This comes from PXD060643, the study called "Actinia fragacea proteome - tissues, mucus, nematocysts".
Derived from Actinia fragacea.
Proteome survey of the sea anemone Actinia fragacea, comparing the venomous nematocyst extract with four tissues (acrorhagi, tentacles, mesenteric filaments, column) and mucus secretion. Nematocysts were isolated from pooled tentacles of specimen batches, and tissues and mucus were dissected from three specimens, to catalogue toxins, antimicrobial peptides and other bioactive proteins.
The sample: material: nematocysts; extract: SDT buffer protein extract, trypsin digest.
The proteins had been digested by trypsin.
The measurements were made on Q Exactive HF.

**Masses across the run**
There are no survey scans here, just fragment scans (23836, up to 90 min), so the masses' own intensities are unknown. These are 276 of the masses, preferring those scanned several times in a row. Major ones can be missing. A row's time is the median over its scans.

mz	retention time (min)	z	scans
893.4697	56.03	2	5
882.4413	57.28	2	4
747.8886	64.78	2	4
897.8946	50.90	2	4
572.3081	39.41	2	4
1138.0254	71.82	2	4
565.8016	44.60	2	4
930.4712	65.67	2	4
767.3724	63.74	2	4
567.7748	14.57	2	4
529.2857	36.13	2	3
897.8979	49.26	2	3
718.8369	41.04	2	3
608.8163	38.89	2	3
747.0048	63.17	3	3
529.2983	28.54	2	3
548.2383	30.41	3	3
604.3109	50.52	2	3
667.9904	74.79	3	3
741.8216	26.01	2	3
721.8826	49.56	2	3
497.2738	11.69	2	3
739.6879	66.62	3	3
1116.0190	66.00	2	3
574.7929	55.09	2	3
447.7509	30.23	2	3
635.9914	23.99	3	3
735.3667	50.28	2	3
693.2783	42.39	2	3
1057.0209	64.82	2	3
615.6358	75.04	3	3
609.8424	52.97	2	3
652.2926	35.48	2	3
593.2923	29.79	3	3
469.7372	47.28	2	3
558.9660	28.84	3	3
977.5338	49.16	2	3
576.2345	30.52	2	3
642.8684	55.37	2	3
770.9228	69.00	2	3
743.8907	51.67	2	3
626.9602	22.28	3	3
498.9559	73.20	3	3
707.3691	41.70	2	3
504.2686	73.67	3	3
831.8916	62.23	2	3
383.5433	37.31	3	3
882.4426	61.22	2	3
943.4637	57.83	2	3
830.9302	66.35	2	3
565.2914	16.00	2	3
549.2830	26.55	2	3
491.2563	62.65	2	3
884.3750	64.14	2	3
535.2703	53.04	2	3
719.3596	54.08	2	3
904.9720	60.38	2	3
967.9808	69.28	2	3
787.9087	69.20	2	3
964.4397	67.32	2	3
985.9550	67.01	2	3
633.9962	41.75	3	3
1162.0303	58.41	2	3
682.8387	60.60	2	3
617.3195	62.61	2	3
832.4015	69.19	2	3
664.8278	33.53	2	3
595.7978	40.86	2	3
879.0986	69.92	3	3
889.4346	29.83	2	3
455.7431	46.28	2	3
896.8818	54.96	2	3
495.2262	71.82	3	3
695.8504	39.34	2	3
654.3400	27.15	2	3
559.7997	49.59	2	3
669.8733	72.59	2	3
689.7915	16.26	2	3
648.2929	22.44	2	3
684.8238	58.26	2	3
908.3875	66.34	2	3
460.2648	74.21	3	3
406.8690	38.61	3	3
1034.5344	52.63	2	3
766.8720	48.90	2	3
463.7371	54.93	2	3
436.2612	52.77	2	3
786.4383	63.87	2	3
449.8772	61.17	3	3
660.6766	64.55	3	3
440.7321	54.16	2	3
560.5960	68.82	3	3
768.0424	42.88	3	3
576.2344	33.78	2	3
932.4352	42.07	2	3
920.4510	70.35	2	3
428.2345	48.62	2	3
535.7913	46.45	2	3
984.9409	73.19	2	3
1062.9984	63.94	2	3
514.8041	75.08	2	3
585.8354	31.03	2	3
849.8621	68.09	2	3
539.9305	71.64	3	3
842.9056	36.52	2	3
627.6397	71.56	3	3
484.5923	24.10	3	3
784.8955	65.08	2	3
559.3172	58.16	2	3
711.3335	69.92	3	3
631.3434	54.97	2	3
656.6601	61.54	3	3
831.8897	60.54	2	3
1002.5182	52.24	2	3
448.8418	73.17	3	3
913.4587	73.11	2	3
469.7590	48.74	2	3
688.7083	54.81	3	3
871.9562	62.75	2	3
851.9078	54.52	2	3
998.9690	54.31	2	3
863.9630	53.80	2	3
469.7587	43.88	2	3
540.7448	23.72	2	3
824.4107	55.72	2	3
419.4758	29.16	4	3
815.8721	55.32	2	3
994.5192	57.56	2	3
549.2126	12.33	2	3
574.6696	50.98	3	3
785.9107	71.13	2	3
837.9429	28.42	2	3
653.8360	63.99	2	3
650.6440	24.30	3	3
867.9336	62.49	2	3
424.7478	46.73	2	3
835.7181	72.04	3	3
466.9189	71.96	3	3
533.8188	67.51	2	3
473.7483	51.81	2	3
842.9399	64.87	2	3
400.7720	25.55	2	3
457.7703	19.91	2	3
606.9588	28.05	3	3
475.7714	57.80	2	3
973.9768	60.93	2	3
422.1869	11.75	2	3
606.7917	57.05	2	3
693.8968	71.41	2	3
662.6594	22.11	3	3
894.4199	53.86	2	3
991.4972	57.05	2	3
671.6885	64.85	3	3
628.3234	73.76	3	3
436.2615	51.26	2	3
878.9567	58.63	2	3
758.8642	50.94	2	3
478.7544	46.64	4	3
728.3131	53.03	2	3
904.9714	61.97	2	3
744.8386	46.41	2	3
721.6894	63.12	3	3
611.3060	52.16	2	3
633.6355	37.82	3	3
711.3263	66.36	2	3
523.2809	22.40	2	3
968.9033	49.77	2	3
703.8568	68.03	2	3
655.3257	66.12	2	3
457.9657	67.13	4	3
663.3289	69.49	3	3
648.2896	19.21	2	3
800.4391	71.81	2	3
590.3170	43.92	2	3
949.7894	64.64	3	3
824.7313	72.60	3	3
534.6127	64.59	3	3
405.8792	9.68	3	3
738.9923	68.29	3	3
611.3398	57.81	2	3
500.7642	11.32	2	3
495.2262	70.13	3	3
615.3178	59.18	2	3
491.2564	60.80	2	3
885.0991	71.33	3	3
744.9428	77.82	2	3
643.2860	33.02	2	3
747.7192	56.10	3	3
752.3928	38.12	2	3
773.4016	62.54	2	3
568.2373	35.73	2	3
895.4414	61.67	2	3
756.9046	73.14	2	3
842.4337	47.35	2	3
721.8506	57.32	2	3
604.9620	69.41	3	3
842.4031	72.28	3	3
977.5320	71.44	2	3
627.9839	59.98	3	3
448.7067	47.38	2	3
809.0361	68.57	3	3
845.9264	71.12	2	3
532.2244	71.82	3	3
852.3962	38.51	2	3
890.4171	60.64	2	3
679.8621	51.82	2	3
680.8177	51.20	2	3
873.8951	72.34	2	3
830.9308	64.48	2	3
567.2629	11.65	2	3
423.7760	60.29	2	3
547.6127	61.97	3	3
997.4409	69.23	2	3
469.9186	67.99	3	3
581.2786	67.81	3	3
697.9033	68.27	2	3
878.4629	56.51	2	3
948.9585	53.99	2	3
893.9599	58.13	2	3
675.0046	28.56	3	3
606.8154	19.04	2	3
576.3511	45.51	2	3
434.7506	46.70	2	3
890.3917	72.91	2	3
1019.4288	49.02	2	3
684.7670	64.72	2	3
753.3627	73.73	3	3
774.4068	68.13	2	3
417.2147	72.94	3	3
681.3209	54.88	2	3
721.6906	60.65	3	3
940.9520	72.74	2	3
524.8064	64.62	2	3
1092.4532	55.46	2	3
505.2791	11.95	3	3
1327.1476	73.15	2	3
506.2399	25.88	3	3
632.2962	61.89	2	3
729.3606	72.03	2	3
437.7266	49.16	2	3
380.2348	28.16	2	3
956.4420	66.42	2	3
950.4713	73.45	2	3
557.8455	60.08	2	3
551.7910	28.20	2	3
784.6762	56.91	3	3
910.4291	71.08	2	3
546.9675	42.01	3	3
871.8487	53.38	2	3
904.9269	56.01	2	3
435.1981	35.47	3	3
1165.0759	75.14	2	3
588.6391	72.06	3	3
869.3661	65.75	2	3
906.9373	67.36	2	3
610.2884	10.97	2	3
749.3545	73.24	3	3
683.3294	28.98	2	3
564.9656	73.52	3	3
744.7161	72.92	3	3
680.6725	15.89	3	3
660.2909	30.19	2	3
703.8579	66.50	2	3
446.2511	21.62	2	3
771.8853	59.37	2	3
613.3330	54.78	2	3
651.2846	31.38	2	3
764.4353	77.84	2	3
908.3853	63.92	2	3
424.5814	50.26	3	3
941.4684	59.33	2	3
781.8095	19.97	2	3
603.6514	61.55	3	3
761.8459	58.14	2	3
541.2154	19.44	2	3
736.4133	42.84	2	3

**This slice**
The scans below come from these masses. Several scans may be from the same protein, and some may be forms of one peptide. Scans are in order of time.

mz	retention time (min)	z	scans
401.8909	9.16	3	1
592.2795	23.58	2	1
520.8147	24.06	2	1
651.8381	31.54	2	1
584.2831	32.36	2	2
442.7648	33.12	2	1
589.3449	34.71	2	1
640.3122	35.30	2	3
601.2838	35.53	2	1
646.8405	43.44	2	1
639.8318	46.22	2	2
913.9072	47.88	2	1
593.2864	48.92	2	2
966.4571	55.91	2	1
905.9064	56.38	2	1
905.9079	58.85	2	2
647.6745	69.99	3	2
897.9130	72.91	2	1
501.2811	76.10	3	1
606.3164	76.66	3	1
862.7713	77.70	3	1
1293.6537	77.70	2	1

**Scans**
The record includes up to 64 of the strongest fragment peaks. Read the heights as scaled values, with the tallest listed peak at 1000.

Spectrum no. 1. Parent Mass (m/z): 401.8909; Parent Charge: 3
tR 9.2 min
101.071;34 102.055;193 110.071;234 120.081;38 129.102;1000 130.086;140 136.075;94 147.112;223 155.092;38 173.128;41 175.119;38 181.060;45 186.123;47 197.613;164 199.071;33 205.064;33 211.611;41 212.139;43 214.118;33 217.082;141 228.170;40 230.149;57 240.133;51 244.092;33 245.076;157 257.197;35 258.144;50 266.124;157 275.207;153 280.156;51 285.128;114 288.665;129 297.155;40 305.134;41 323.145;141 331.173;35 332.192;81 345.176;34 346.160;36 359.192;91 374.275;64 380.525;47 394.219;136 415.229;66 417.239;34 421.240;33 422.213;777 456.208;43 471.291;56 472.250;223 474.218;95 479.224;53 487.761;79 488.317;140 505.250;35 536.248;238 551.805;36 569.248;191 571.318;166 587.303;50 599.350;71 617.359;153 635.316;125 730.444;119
Interpreted peaks:
  129.10 y(1)-H2O
  147.11 y(1)
  102.06 imm(E)
  275.21 y(2)
  617.36 y(5)
  130.09 y(1)-NH3
  488.32 y(4)
  730.44 y(6)
  474.22 b(4)
  487.76 y(8)^2
  599.35 y(5)-H2O
  374.28 y(3)
  230.15 b(2)
  471.29 y(4)-NH3
  587.30 b(5)
  212.14 b(2)-H2O
  456.21 b(4)-H2O
  551.81 y(9)^2
  257.20 y(2)-H2O
  345.18 b(3)
  421.24 y(7)-H2O^2
Peptide call: TKDELENVKK
Match confidence: 99%
Alternative assignments: none close
From: Uncharacterized protein LOC116287357 (LOC116287357, A0A6P8H0D8, Actinia tenebrosa)

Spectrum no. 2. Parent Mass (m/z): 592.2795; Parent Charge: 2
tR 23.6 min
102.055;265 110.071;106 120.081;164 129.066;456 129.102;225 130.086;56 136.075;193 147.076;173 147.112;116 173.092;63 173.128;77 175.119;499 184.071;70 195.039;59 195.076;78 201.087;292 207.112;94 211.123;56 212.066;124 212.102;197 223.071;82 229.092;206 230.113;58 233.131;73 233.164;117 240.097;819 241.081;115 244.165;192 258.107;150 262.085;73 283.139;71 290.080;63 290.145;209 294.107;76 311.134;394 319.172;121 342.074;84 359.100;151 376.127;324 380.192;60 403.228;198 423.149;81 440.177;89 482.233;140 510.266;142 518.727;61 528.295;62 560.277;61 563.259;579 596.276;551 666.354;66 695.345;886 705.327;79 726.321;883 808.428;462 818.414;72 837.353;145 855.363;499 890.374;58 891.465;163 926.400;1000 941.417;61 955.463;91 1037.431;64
Interpreted peaks:
  695.35 y(6)
  596.28 y(5)
  175.12 y(1)
  808.43 y(7)
  376.13 b(3)
  229.09 b(2)
  136.08 imm(Y)
  891.47 y(8)-CH4SO
  359.10 b(3)-NH3
  482.23 y(4)
  212.07 b(2)-NH3
  319.17 y(3)
  955.46 y(8)
  560.28 p-CH4SO^2
Peptide call: NNM(ox)IVNYSGR
Match confidence: 99%
Alternative assignments: none close
From: Uncharacterized protein LOC116287357 (LOC116287357, A0A6P8H0D8, Actinia tenebrosa)
Probably mixed in: EQAEYC(cam)IDR, charge 2, m/z 592.26; its peaks: b(2) 258.11, y(2) 290.15, y(3) 403.23, y(4) 563.26, y(5) 726.32, y(6) 855.36, y(7) 926.40

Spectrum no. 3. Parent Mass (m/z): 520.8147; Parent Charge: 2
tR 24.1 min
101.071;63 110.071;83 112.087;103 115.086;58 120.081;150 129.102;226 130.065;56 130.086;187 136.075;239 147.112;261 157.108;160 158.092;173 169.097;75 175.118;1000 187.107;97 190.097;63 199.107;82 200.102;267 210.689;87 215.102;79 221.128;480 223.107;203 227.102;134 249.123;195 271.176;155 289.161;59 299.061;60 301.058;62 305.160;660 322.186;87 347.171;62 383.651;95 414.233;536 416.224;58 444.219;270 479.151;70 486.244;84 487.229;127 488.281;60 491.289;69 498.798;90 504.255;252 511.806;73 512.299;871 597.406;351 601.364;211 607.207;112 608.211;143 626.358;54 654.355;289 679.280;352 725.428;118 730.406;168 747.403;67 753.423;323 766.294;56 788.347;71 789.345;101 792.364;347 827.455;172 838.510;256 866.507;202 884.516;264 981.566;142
Interpreted peaks:
  175.12 y(1)
  512.30 p-NH3^2
  597.41 y(5)
  753.42 b(7)
  654.36 b(6)
  444.22 b(4)
  884.52 y(8)
  838.51 a(8)
  866.51 b(8)
  158.09 y(1)-NH3
  157.11 y(1)-H2O
  271.18 y(2)-NH3
  725.43 a(7)
  112.09 imm(R-NH3)
  511.81 p-H2O^2
  416.22 a(4)
  626.36 a(6)
Peptide call: RGTEPLVLR
Match confidence: 99%
Alternative assignments: none close
From: Uncharacterized protein LOC116287357 (LOC116287357, A0A6P8H0D8, Actinia tenebrosa)

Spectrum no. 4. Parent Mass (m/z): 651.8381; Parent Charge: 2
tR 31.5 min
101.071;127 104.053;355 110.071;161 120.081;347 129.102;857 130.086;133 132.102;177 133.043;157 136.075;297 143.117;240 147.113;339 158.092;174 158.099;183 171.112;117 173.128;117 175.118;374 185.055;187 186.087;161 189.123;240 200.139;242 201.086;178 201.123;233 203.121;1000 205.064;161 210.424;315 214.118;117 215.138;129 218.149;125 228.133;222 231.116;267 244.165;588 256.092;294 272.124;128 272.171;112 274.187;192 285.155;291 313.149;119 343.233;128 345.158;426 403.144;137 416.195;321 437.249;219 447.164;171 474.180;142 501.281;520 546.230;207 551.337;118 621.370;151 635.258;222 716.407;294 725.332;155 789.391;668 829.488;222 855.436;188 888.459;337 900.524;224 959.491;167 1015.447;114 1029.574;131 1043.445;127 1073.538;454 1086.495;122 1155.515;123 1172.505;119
Interpreted peaks:
  129.10 y(1)-H2O
  501.28 y(4)
  147.11 y(1)
  256.09 b(3)-H2O
  716.41 y(6)
  200.14 y(2)-H2O
  201.12 y(2)-NH3
  900.52 y(8)
  829.49 y(7)
  185.06 b(2)-H2O
  474.18 b(5)
  403.14 b(4)
  130.09 y(1)-NH3
  1029.57 y(9)
  218.15 y(2)
Peptide call: DSAEALSKPWAK
Match confidence: 99%
Alternative assignments: none close
From: Uncharacterized protein LOC116287357 (LOC116287357, A0A6P8H0D8, Actinia tenebrosa)

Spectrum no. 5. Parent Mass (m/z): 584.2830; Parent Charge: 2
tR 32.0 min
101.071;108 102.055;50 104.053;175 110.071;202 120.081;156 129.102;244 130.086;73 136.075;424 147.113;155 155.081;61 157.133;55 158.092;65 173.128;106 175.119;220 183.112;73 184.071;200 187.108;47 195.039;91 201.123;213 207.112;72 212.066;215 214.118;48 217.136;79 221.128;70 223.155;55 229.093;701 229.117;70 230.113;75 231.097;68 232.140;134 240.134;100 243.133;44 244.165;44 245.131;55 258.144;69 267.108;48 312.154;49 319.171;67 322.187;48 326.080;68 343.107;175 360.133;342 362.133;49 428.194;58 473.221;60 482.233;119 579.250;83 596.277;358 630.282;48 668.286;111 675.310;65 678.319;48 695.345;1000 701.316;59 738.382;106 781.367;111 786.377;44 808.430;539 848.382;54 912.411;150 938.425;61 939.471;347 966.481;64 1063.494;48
Relative to scan 2, this peptide measures about 15.99 Da lighter. The peaks in common include scan 2's b(2), y(1), y(3), y(4), y(5), y(6) and y(7). Moved by the same mass: scan 2's b(3) to 360.13, y(8) to 939.47.
Interpreted peaks:
  695.35 y(6)
  229.09 b(2)
  808.43 y(7)
  136.08 imm(Y)
  596.28 y(5)
  939.47 y(8)
  360.13 b(3)
  175.12 y(1)
  212.07 b(2)-NH3
  104.05 imm(M)
  343.11 b(3)-NH3
  232.14 y(2)
  482.23 y(4)
  579.25 y(5)-NH3
  217.14 MI-CO internal
  319.17 y(3)
  158.09 y(1)-NH3
  473.22 b(4)
  245.13 MI internal
  678.32 y(6)-NH3
  214.12 VN internal
Peptide call: NNMIVNYSGR
Match confidence: 99%
Alternative assignments: none close
From: Uncharacterized protein LOC116287357 (LOC116287357, A0A6P8H0D8, Actinia tenebrosa)
Probably mixed in: ASVMLYDNEK, charge 2, m/z 585.28; its peaks: y(1) 147.11, b(3) 258.14, y(5) 668.29, y(6) 781.37, y(7) 912.41

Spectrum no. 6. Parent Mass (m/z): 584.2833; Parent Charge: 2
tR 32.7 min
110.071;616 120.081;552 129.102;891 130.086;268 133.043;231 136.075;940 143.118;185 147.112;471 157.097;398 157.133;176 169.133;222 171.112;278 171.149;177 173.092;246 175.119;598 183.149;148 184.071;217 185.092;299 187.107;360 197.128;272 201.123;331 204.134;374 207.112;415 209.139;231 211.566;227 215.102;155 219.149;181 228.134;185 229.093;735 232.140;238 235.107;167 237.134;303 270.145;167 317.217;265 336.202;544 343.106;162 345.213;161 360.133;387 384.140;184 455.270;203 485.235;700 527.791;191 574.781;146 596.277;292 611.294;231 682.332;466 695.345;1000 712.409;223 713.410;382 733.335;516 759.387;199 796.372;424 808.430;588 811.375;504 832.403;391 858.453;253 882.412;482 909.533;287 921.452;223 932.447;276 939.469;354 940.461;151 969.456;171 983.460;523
Same precursor as scan 5. Shared peaks include that scan's b(2), b(3), y(1), y(2), y(5), y(6), y(7) and y(8).
Interpreted peaks:
  695.35 y(6)
  136.08 imm(Y)
  229.09 b(2)
  175.12 y(1)
  808.43 y(7)
  360.13 b(3)
  939.47 y(8)
  596.28 y(5)
  232.14 y(2)
  921.45 y(8)-H2O
  343.11 b(3)-NH3
Peptide call: NNMIVNYSGR
Match confidence: 99%
Alternative assignments: none close
From: Uncharacterized protein LOC116287357 (LOC116287357, A0A6P8H0D8, Actinia tenebrosa)

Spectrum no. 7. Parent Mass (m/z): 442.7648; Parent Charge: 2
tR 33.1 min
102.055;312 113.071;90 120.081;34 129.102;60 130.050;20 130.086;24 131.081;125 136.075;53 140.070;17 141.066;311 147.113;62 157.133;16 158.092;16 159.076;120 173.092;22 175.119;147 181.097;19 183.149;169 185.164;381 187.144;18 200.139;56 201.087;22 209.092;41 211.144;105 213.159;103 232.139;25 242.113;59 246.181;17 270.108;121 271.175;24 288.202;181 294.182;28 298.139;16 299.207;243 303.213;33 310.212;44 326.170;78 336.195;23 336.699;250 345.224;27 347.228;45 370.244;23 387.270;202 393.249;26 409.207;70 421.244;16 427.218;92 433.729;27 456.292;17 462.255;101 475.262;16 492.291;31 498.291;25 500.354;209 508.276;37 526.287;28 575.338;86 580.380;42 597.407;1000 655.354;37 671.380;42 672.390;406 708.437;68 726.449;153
Interpreted peaks:
  597.41 y(5)
  185.16 LV-CO internal
  102.06 imm(E)
  141.07 b(2)-H2O
  299.21 y(5)^2
  500.35 y(4)
  387.27 y(3)
  288.20 y(2)
  183.15 PL-CO internal
  726.45 y(6)
  175.12 y(1)
  131.08 a(2)
  270.11 b(3)-H2O
  159.08 b(2)
  211.14 PL internal
  213.16 LV internal
  708.44 y(6)-H2O
  310.21 PLV internal
  580.38 y(5)-NH3
  271.18 y(2)-NH3
  370.24 y(3)-NH3
  158.09 y(1)-NH3
Peptide call: GTEPLVLR
Match confidence: 99%
Alternative assignments: none close
From: Uncharacterized protein LOC116287357 (LOC116287357, A0A6P8H0D8, Actinia tenebrosa)

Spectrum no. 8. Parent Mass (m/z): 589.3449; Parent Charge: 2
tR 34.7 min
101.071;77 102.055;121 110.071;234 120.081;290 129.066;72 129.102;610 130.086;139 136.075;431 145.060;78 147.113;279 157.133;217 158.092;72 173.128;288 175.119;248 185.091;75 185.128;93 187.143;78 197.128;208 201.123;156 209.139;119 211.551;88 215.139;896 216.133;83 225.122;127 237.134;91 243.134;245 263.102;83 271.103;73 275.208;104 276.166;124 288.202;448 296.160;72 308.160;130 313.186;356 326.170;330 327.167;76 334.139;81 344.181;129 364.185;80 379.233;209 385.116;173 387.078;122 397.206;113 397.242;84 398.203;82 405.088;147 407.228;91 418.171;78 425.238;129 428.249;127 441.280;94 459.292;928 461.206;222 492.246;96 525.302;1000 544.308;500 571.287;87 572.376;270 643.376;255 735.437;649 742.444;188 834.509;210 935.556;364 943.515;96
Interpreted peaks:
  459.29 y(4)
  215.14 a(2)
  735.44 y(6)
  129.10 y(1)-H2O
  136.08 imm(Y)
  935.56 y(8)
  313.19 PSK internal
  326.17 b(3)-H2O
  147.11 y(1)
  572.38 y(5)
  243.13 b(2)
  834.51 y(7)
  130.09 y(1)-NH3
  425.24 b(4)-H2O
  344.18 b(3)
  225.12 b(2)-H2O
  102.06 a(1)
  275.21 y(2)
  441.28 y(4)-H2O
  364.19 TVY internal
Peptide call: ELTVYLPSKK
Match confidence: 99%
Alternative assignments: none close
From: Uncharacterized protein LOC116287357 (LOC116287357, A0A6P8H0D8, Actinia tenebrosa)

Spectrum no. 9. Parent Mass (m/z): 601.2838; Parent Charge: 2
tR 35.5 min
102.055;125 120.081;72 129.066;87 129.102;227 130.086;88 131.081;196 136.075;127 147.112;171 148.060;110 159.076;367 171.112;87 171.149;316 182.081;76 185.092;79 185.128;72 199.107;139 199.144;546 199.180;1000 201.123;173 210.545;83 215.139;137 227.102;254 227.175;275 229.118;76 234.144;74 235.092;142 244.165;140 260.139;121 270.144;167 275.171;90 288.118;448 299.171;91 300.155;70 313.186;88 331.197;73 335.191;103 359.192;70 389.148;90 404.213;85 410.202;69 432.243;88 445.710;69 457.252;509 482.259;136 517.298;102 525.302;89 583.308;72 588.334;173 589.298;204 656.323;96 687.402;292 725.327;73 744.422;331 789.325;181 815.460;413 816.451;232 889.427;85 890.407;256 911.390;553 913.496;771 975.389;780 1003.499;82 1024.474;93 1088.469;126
Interpreted peaks:
  199.18 a(2)
  975.39 y(8)
  911.39 y(8)-CH4SO
  227.18 b(2)
  129.10 y(1)-H2O
  789.33 y(6)
  147.11 y(1)
  482.26 y(4)
  1088.47 y(9)
  102.06 imm(E)
  335.19 y(3)
  1024.47 y(9)-CH4SO
  130.09 y(1)-NH3
  234.14 y(2)
  725.33 y(6)-CH4SO
  120.08 imm(F)
  300.16 LGE internal
Peptide call: ILGEC(cam)M(ox)FTSK
Match confidence: 99%
Alternative assignments: none close
From: Uncharacterized protein LOC116287357 (LOC116287357, A0A6P8H0D8, Actinia tenebrosa)
Probably mixed in: SAEVAGAVIEGAK, charge 2, m/z 601.32; its peaks: b(2) 159.08, y(3) 275.17, b(3) 288.12, y(4) 404.21, y(5) 517.30, y(7) 687.40, y(8) 744.42, y(9) 815.46

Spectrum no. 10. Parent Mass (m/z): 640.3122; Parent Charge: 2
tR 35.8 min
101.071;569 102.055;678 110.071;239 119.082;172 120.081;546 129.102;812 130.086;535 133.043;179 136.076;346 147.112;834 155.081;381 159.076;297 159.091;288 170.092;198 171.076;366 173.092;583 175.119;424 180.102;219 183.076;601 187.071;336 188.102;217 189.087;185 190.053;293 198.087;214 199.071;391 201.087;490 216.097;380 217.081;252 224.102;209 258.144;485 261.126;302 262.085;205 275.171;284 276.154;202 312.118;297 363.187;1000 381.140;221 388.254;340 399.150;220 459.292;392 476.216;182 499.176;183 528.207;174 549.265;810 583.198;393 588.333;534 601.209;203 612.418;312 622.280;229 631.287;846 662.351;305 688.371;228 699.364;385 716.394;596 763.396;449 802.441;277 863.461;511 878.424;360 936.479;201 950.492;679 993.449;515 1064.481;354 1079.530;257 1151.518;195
Interpreted peaks:
  147.11 y(1)
  129.10 y(1)-H2O
  950.49 y(8)
  102.06 a(1)
  183.08 b(2)-H2O
  716.39 y(6)
  173.09 a(2)
  101.07 imm(Q)
  120.08 imm(F)
  130.09 y(1)-NH3
  588.33 y(5)
  863.46 y(7)
  201.09 b(2)
  258.14 y(2)-NH3
  459.29 y(4)
  699.36 y(6)-NH3
  388.25 y(3)
  312.12 b(3)-H2O
  275.17 y(2)
  1079.53 y(9)
  399.15 b(4)-H2O
  476.22 FQEA internal
Peptide call: EAESFQEALQK
Match confidence: 99%
Alternative assignments: none close
From: Uncharacterized protein LOC116287357 (LOC116287357, A0A6P8H0D8, Actinia tenebrosa)

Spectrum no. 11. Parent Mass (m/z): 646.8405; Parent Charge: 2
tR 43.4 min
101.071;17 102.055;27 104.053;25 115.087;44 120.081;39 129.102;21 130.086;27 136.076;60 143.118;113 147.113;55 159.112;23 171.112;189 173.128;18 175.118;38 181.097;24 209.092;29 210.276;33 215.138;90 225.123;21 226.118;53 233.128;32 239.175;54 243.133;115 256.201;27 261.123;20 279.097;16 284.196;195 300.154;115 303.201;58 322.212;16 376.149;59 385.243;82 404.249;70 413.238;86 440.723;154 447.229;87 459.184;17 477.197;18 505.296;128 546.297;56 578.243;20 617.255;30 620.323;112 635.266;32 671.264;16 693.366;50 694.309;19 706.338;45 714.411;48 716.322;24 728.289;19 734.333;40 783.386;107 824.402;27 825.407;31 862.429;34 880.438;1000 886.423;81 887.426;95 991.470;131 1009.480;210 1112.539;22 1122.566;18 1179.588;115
Interpreted peaks: no assignments
Peptide call: unidentified

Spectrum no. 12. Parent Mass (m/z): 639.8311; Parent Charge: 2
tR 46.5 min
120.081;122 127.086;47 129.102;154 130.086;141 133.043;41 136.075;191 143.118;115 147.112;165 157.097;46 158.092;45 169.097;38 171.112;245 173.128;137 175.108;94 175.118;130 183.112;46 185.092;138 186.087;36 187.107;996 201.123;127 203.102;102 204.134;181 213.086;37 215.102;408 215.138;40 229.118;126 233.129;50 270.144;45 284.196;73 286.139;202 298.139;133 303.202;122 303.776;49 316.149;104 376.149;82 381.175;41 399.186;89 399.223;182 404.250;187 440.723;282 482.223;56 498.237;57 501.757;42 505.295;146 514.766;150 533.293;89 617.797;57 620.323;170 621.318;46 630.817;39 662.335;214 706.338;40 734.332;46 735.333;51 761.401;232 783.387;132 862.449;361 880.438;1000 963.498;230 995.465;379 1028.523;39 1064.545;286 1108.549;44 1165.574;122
Interpreted peaks:
  880.44 y(8)
  995.47 y(9)
  440.72 y(8)^2
  171.11 b(2)
  286.14 GID internal
  136.08 imm(Y)
  404.25 y(4)
  399.22 b(4)
  620.32 y(6)
  147.11 y(1)
  129.10 y(1)-H2O
  505.30 y(5)
  130.09 y(1)-NH3
  783.39 y(7)
  1165.57 y(11)
  303.20 y(3)
  143.12 a(2)
  376.15 DPY internal
  284.20 b(3)
  498.24 y(9)^2
  1108.55 y(10)
Peptide call: LGIDPYDTTGVK
Match confidence: 99%
Alternative assignments: none close
From: Uncharacterized protein LOC116287357 (LOC116287357, A0A6P8H0D8, Actinia tenebrosa)

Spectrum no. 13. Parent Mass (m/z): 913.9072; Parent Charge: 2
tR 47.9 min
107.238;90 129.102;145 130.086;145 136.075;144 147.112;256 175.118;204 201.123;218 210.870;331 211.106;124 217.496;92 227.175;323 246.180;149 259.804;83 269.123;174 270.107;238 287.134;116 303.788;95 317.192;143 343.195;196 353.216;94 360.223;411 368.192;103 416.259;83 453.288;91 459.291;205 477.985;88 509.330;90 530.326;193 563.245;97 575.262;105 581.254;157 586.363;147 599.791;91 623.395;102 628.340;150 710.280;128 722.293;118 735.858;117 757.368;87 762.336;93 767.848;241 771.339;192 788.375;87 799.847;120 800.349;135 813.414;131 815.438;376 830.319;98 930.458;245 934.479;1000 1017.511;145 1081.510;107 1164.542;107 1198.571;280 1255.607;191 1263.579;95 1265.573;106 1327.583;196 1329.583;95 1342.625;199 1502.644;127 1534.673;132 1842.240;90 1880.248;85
Interpreted peaks:
  934.48 y(8)
  360.22 y(3)
  147.11 y(1)
  767.85 y(14)-CH4SO^2
  270.11 GPD internal
  201.12 a(2)
  459.29 y(4)
  343.20 y(3)-NH3
  530.33 y(5)
  771.34 y(13)^2
  581.25 b(6)-H2O
  246.18 y(2)
  1017.51 y(9)-CH4SO
  129.10 y(1)-H2O
  130.09 y(1)-NH3
  800.35 y(14)^2 13C
  211.11 b(2)-H2O
  799.85 y(14)^2
  1081.51 y(9)
  1164.54 y(10)-CH4SO
  575.26 PC(cam)FAV internal
  1329.58 y(11)
  762.34 y(13)-H2O^2
Peptide call: EVGPDTM(ox)M(ox)PC(cam)FAVNVK
Match confidence: 99%
Alternative assignments: none close
From: Uncharacterized protein LOC116287357 (LOC116287357, A0A6P8H0D8, Actinia tenebrosa)

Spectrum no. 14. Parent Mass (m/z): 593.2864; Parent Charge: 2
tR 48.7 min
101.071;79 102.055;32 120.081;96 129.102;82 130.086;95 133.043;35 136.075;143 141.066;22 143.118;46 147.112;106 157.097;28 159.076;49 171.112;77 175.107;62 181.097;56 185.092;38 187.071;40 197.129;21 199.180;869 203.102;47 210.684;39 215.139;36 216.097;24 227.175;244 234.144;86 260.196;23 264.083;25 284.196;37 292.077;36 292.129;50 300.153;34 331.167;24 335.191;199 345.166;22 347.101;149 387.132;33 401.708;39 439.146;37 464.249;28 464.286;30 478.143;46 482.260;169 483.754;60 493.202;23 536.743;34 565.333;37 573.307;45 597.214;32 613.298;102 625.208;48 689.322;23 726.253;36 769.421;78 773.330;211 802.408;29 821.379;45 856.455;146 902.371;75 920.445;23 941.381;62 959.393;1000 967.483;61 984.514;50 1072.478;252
Compared with scan 9, this peptide measures about 15.99 Da lighter. The peaks in common include that scan's b(2), y(1), y(2), y(3) and y(4). Moved by the same mass: that scan's y(6) to 773.33, y(8) to 959.39, y(9) to 1072.48.
Interpreted peaks:
  959.39 y(8)
  199.18 a(2)
  1072.48 y(9)
  227.18 b(2)
  773.33 y(6)
  335.19 y(3)
  482.26 y(4)
  347.10 GEC(cam) internal
  147.11 y(1)
  613.30 y(5)
  120.08 imm(F)
  130.09 y(1)-NH3
  234.14 y(2)
  129.10 y(1)-H2O
  171.11 LG internal
  902.37 y(7)
  941.38 y(8)-H2O
  159.08 GE-CO internal
  478.14 GEC(cam)M internal
  143.12 LG-CO internal
  187.07 GE internal
  439.15 C(cam)MF internal
  284.20 b(3)
  292.08 C(cam)M internal
  133.04 imm(C(cam))
  536.74 y(9)^2
  300.15 LGE internal
  102.06 imm(E)
  464.25 y(4)-H2O
  264.08 C(cam)M-CO internal
Peptide call: ILGEC(cam)MFTSK
Match confidence: 99%
Alternative assignments: none close
From: Uncharacterized protein LOC116287357 (LOC116287357, A0A6P8H0D8, Actinia tenebrosa)

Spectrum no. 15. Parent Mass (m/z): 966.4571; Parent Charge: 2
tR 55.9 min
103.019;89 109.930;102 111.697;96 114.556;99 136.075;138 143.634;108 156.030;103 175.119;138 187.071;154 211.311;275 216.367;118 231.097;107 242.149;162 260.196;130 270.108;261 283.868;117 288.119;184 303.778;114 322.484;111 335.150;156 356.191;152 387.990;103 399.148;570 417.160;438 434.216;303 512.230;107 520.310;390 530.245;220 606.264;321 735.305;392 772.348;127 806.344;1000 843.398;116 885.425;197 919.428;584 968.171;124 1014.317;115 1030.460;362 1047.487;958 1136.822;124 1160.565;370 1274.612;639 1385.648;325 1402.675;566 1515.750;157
Interpreted peaks:
  806.34 y(7)
  1047.49 y(9)
  1274.61 y(11)
  919.43 y(8)
  399.15 b(4)-H2O
  1402.68 y(12)
  417.16 b(4)
  735.31 y(6)
  1160.57 y(10)
  1030.46 y(9)-NH3
  1385.65 y(12)-NH3
  606.26 y(5)
  434.22 y(3)
  270.11 b(3)-H2O
  530.25 b(5)
  885.43 b(8)
  288.12 b(3)
  242.15 IQ internal
  1515.75 y(13)
  335.15 y(2)
  187.07 b(2)
  356.19 IQN internal
  175.12 y(1)
  772.35 b(7)
  231.10 TE internal
  512.23 b(5)-H2O
Peptide call: DATEIQNIQIAEGDVC(cam)R
Match confidence: 99%
Alternative assignments: none close
From: Vacuolar protein sorting-associated protein 26C (LOC116291810, A0A6P8HEN3, Actinia tenebrosa)

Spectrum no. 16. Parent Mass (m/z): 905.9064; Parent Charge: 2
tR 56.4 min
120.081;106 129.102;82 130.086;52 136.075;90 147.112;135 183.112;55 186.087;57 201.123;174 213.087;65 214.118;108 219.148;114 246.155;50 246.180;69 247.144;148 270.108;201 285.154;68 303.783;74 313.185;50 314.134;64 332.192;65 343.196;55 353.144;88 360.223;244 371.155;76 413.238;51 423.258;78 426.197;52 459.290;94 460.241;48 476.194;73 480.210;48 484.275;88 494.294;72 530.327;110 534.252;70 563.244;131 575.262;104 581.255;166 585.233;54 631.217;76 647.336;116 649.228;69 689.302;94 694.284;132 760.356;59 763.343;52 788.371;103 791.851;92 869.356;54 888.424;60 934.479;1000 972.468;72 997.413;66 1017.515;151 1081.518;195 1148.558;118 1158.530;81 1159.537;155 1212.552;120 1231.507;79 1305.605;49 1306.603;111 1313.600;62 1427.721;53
Compared with scan 13, the neutral mass is about 16.00 Da lighter. Recurring here: scan 13's y(1), y(2), y(3), y(4), y(5), y(8) and y(9). Shifted by that mass, divided by the ion's charge: scan 13's y(11) to 1313.60, y(13)^2 to 763.34, y(14)^2 to 791.85.
Interpreted peaks:
  934.48 y(8)
  360.22 y(3)
  270.11 GPD internal
  1081.52 y(9)
  201.12 a(2)
  581.26 b(6)-H2O
  1017.52 y(9)-CH4SO
  147.11 y(1)
  1212.55 y(10)
  1148.56 y(10)-CH4SO
  530.33 y(5)
  214.12 VN internal
  120.08 imm(F)
  575.26 PC(cam)FAV internal
  459.29 y(4)
  689.30 PC(cam)FAVN internal
  791.85 y(14)^2
  129.10 y(1)-H2O
  371.16 GPDT internal
  476.19 PC(cam)FA internal
  246.18 y(2)
  285.15 AVN internal
  213.09 PD internal
  314.13 PDT internal
  1313.60 y(11)
  343.20 y(3)-NH3
  763.34 y(13)^2
  130.09 y(1)-NH3
  313.19 VNV internal
  480.21 b(5)-H2O
Peptide call: EVGPDTMM(ox)PC(cam)FAVNVK
Match confidence: 90%
Alternative assignments: none close
From: Uncharacterized protein LOC116287357 (LOC116287357, A0A6P8H0D8, Actinia tenebrosa)

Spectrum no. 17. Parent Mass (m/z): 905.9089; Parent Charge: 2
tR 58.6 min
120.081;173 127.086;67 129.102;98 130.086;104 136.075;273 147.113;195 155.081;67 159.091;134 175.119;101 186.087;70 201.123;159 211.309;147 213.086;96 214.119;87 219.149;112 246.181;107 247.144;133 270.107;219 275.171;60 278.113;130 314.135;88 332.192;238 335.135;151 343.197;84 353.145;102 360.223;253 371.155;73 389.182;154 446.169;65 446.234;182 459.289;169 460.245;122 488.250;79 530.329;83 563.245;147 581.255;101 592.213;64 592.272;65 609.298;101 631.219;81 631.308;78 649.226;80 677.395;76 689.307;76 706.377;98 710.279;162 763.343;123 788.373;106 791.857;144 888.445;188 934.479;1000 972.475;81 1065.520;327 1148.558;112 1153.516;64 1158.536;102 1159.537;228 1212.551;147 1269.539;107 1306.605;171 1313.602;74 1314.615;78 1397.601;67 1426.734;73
Same precursor as scan 16, but 2 min later. A modification may sit on another residue here, which would move the fragments between the two sites. Shared peaks include scan 16's y(3), y(4), y(5), y(8), y(10), y(11), y(13)^2 and y(14)^2.
Interpreted peaks:
  934.48 y(8)
  1065.52 y(9)
  360.22 y(3)
  270.11 GPD internal
  147.11 y(1)
  120.08 imm(F)
  459.29 y(4)
  201.12 a(2)
  1212.55 y(10)
  791.86 y(14)^2
  763.34 y(13)^2
  1148.56 y(10)-CH4SO
  246.18 y(2)
  130.09 y(1)-NH3
  581.26 b(6)-H2O
  129.10 y(1)-H2O
  314.14 PDT internal
  343.20 y(3)-NH3
  530.33 y(5)
  1314.62 y(11) 13C
  677.40 y(6)
  689.31 PC(cam)FAVN internal
  1313.60 y(11)
  371.16 GPDT internal
  592.21 PDTM(ox)M internal
Peptide call: EVGPDTM(ox)MPC(cam)FAVNVK
Match confidence: 95%
Alternative assignments: none close
From: Uncharacterized protein LOC116287357 (LOC116287357, A0A6P8H0D8, Actinia tenebrosa)

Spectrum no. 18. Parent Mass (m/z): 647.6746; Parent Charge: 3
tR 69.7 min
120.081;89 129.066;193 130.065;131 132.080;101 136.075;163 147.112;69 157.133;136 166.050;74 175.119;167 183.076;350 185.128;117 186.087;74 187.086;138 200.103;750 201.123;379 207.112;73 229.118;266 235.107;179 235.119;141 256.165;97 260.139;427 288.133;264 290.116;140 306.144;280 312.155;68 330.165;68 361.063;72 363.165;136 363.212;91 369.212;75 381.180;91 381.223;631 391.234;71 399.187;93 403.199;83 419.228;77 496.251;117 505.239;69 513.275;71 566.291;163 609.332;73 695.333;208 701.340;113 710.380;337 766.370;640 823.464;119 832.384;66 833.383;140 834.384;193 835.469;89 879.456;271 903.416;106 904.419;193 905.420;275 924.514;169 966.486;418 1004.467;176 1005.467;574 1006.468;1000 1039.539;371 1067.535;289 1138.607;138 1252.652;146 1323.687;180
Interpreted peaks:
  200.10 b(2)
  381.22 y(3)
  1039.54 y(9)
  183.08 b(2)-NH3
  710.38 y(6)
  306.14 YAA internal
  1323.69 y(12)
  924.51 y(8)
  136.08 imm(Y)
  1252.65 y(11)
  1138.61 y(10)
  363.17 b(3)
  823.46 y(7)
  496.25 y(4)
  256.17 AAI internal
  363.21 y(3)-H2O
  419.23 YAAI internal
  609.33 y(5)
  147.11 y(1)
  505.24 b(5)
  330.17 DTI internal
  312.16 DTI-H2O internal
Peptide call: AQYAAIANVDTITIDPHK
Match confidence: 99%
Alternative assignments: none close
From: Uncharacterized protein LOC116287357 (LOC116287357, A0A6P8H0D8, Actinia tenebrosa)

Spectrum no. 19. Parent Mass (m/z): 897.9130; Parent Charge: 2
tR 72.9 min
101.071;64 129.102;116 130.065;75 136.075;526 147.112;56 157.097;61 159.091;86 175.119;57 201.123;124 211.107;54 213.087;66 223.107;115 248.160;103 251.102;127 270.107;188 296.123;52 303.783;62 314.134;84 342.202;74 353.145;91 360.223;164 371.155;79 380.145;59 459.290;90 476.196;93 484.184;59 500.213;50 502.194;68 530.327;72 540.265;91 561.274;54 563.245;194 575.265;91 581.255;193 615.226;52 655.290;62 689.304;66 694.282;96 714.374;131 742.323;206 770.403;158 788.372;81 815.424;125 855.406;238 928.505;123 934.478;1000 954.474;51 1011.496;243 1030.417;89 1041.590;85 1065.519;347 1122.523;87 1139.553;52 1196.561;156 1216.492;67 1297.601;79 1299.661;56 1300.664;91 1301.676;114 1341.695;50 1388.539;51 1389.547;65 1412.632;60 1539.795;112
Against scan 16, this peptide measures about 15.99 Da lighter. Recurring here: scan 16's y(1), y(3), y(4), y(5) and y(8). Shifted by that mass: scan 16's y(9) to 1065.52, y(10) to 1196.56, y(11) to 1297.60.
Interpreted peaks:
  934.48 y(8)
  1065.52 y(9)
  581.26 b(6)-H2O
  270.11 GPD internal
  360.22 y(3)
  1196.56 y(10)
  201.12 a(2)
  129.10 y(1)-H2O
  476.20 PC(cam)FA internal
  575.27 PC(cam)FAV internal
  459.29 y(4)
  314.13 PDT internal
  1297.60 y(11)
  371.16 GPDT internal
  530.33 y(5)
  689.30 PC(cam)FAVN internal
  1412.63 y(12)
  147.11 y(1)
  211.11 b(2)-H2O
  296.12 PDT-H2O internal
Peptide call: EVGPDTMMPC(cam)FAVNVK
Match confidence: 99%
Alternative assignments: none close
From: Uncharacterized protein LOC116287357 (LOC116287357, A0A6P8H0D8, Actinia tenebrosa)

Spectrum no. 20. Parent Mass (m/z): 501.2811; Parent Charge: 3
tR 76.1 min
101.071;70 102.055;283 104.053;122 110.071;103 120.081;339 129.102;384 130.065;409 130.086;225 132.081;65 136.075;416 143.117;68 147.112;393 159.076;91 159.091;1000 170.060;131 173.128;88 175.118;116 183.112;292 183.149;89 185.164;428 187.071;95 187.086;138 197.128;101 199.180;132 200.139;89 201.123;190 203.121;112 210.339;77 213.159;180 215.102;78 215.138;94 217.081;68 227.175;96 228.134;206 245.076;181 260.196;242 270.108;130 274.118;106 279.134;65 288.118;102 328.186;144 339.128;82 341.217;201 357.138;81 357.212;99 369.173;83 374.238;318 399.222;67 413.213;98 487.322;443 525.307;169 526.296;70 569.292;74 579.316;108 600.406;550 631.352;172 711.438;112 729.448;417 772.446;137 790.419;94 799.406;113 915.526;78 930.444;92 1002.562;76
Interpreted peaks:
  159.09 imm(W)
  600.41 y(5)
  487.32 y(4)
  185.16 a(2)
  729.45 y(6)
  147.11 y(1)
  129.10 y(1)-H2O
  374.24 y(3)
  102.06 imm(E)
  260.20 y(2)
  130.09 y(1)-NH3
  228.13 LN internal
  341.22 LLN internal
  213.16 b(2)
  328.19 b(3)
  199.18 LL-CO internal
  270.11 DAT-H2O internal
  711.44 y(6)-H2O
  579.32 y(10)-NH3^2
  274.12 SW internal
  288.12 DAT internal
  357.21 y(3)-NH3
  227.18 LL internal
  187.07 DA internal
  159.08 DA-CO internal
  200.14 LN-CO internal
  915.53 y(7)
  215.10 VD internal
  1002.56 y(8)
  569.29 b(6)-H2O
  399.22 b(4)
Peptide call: IVDATSWELLNLK
Match confidence: 99%
Alternative assignments: none close
From: Uncharacterized protein LOC116287357 (LOC116287357, A0A6P8H0D8, Actinia tenebrosa)

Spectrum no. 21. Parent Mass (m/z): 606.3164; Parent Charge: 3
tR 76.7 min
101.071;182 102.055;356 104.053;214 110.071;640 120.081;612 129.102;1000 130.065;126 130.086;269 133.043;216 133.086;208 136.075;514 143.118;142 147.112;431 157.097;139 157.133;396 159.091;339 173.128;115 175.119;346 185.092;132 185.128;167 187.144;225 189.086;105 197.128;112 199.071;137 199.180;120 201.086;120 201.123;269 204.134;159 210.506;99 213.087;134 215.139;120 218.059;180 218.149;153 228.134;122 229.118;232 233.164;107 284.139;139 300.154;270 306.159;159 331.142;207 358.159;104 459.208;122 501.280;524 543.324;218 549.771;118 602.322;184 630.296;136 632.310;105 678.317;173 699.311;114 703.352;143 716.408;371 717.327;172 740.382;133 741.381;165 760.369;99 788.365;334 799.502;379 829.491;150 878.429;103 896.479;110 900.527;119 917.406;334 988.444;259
Relative to scan 4, this peptide measures about 514.27 Da heavier. The peaks in common include scan 4's y(1), y(2), y(4), y(6), y(7) and y(8). Moved by the same mass: that scan's b(4) to 917.41 (b(8) here), b(5) to 988.44 (b(9) here).
Interpreted peaks:
  129.10 y(1)-H2O
  120.08 imm(F)
  501.28 y(4)
  147.11 y(1)
  716.41 y(6)
  102.06 imm(E)
  159.09 imm(W)
  788.37 b(7)
  917.41 b(8)
  130.09 y(1)-NH3
  201.12 y(2)-NH3
  988.44 b(9)
  717.33 b(6)
  218.15 y(2)
  829.49 y(7)
  630.30 b(5)
  459.21 b(8)^2
  900.53 y(8)
  699.31 b(6)-H2O
  760.37 a(7)
Peptide call: RPNFDSAEALSKPWAK
Match confidence: 99%
Alternative assignments: none close
From: Uncharacterized protein LOC116287357 (LOC116287357, A0A6P8H0D8, Actinia tenebrosa)

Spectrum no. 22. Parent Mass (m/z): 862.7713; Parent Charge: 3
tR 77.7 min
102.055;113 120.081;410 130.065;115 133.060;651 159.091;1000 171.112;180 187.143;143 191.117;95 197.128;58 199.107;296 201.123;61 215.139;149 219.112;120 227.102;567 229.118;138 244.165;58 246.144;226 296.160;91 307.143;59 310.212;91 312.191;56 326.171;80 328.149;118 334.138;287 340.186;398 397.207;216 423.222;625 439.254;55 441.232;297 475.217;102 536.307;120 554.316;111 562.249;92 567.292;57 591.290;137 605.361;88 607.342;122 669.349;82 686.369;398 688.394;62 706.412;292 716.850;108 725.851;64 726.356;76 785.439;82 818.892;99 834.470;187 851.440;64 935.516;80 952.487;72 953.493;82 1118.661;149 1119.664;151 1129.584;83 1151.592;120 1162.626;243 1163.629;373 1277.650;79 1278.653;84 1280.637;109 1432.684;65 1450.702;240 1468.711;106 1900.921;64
Interpreted peaks:
  159.09 imm(W)
  133.06 y(1)
  227.10 PE internal
  120.08 imm(F)
  340.19 PEL internal
  686.37 y(6)
  441.23 PELT internal
  199.11 b(2)
  706.41 b(7)
  1450.70 b(14)-H2O
  246.14 y(2)
  397.21 b(4)
  834.47 b(8)
  171.11 a(2)
  215.14 LT internal
  187.14 LT-CO internal
  229.12 y(2)-NH3
  607.34 b(6)
  1151.59 b(11)
  102.06 imm(E)
  554.32 PELTL internal
  1280.64 b(12)
  1468.71 b(14)
  310.21 PLV internal
  296.16 b(3)
  605.36 PPTPLV internal
  669.35 y(6)-NH3
  785.44 y(7)
  935.52 b(9)
  326.17 VPE internal
  1900.92 b(17)
  197.13 VP internal
  312.19 TPL internal
  439.25 VPEL internal
Peptide call: TPPTPLVQTSEETSWFVPELTLN
Match confidence: 99%
Alternative assignments: none close
From: Uncharacterized protein LOC116287357 (LOC116287357, A0A6P8H0D8, Actinia tenebrosa)

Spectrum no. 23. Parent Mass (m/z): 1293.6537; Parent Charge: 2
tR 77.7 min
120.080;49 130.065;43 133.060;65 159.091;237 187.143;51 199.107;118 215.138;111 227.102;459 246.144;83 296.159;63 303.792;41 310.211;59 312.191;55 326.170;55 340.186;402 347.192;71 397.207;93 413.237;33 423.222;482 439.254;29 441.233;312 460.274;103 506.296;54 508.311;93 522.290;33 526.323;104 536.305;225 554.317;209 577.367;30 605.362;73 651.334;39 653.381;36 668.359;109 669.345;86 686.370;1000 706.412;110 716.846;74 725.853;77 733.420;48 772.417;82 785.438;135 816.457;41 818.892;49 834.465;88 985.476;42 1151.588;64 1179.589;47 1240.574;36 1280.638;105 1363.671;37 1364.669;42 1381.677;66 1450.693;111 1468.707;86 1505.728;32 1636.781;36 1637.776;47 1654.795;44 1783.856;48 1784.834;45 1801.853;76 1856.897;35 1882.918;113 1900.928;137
The same neutral mass as scan 22, in a different charge state and at about the same time. Shared peaks include scan 22's b(11), b(12), b(14), b(17), y(1), y(2), y(6) and y(7).
Interpreted peaks:
  686.37 y(6)
  227.10 PE internal
  340.19 PEL internal
  441.23 PELT internal
  159.09 imm(W)
  554.32 PELTL internal
  1900.93 b(17)
  785.44 y(7)
  199.11 b(2)
  1882.92 b(17)-H2O
  1450.69 b(14)-H2O
  215.14 LT internal
  706.41 b(7)
  668.36 y(6)-H2O
  1280.64 b(12)
  460.27 y(4)
  508.31 PTPLV internal
  397.21 b(4)
  834.47 b(8)
  669.35 y(6)-NH3
  1468.71 b(14)
  246.14 y(2)
  1801.85 b(16)
  605.36 PPTPLV internal
  347.19 y(3)
  1381.68 b(13)
  133.06 y(1)
  1151.59 b(11)
  296.16 b(3)
  310.21 PLV internal
  326.17 VPE internal
  312.19 TPL internal
  506.30 PPTPL internal
  187.14 LT-CO internal
  120.08 imm(F)
  1783.86 b(16)-H2O
  1637.78 b(15)-NH3
  1784.83 b(16)-NH3
  1654.80 b(15)
  1364.67 b(13)-H2O 13C
  816.46 b(8)-H2O
  1363.67 b(13)-H2O
  1636.78 b(15)-H2O
  439.25 VPEL internal
Peptide call: TPPTPLVQTSEETSWFVPELTLN
Match confidence: 99%
Alternative assignments: none close
From: Uncharacterized protein LOC116287357 (LOC116287357, A0A6P8H0D8, Actinia tenebrosa)

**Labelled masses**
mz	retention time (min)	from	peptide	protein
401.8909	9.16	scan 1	TKDELENVKK	Uncharacterized protein LOC116287357 (A0A6P8H0D8)
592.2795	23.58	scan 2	NNM(ox)IVNYSGR	Uncharacterized protein LOC116287357 (A0A6P8H0D8)
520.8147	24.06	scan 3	RGTEPLVLR	Uncharacterized protein LOC116287357 (A0A6P8H0D8)
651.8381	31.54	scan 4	DSAEALSKPWAK	Uncharacterized protein LOC116287357 (A0A6P8H0D8)
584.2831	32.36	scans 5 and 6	NNMIVNYSGR	Uncharacterized protein LOC116287357 (A0A6P8H0D8)
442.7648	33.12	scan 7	GTEPLVLR	Uncharacterized protein LOC116287357 (A0A6P8H0D8)
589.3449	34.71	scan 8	ELTVYLPSKK	Uncharacterized protein LOC116287357 (A0A6P8H0D8)
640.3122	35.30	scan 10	EAESFQEALQK	Uncharacterized protein LOC116287357 (A0A6P8H0D8)
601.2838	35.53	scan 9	ILGEC(cam)M(ox)FTSK	Uncharacterized protein LOC116287357 (A0A6P8H0D8)
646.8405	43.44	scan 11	not assigned	-
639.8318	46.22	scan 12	LGIDPYDTTGVK	Uncharacterized protein LOC116287357 (A0A6P8H0D8)
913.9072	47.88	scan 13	EVGPDTM(ox)M(ox)PC(cam)FAVNVK	Uncharacterized protein LOC116287357 (A0A6P8H0D8)
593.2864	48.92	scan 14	ILGEC(cam)MFTSK	Uncharacterized protein LOC116287357 (A0A6P8H0D8)
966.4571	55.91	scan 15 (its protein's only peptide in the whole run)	DATEIQNIQIAEGDVC(cam)R	Vacuolar protein sorting-associated protein 26C (A0A6P8HEN3) (rests on one peptide)
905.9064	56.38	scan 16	EVGPDTMM(ox)PC(cam)FAVNVK	Uncharacterized protein LOC116287357 (A0A6P8H0D8)
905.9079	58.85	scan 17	EVGPDTM(ox)MPC(cam)FAVNVK	Uncharacterized protein LOC116287357 (A0A6P8H0D8)
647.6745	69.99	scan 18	AQYAAIANVDTITIDPHK	Uncharacterized protein LOC116287357 (A0A6P8H0D8)
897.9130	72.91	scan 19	EVGPDTMMPC(cam)FAVNVK	Uncharacterized protein LOC116287357 (A0A6P8H0D8)
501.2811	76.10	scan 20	IVDATSWELLNLK	Uncharacterized protein LOC116287357 (A0A6P8H0D8)
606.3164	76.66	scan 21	RPNFDSAEALSKPWAK	Uncharacterized protein LOC116287357 (A0A6P8H0D8)
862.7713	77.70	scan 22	TPPTPLVQTSEETSWFVPELTLN	Uncharacterized protein LOC116287357 (A0A6P8H0D8)
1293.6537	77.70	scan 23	TPPTPLVQTSEETSWFVPELTLN	Uncharacterized protein LOC116287357 (A0A6P8H0D8)

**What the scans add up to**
- Scans 1, 2, 3, 4, 5, 6, 7, 8, 9, 10, 12, 13, 14, 16, 17, 18, 19, 20, 21, 22 and 23: 14 peptides of Uncharacterized protein LOC116287357 (LOC116287357, A0A6P8H0D8, Actinia tenebrosa). These scans cover residues 21-36, 84-104, 218-227, 232-244, 402-424, 429-446, 517-526, 587-602, 658-669, 723-732 and 764-772 of its 946 residues.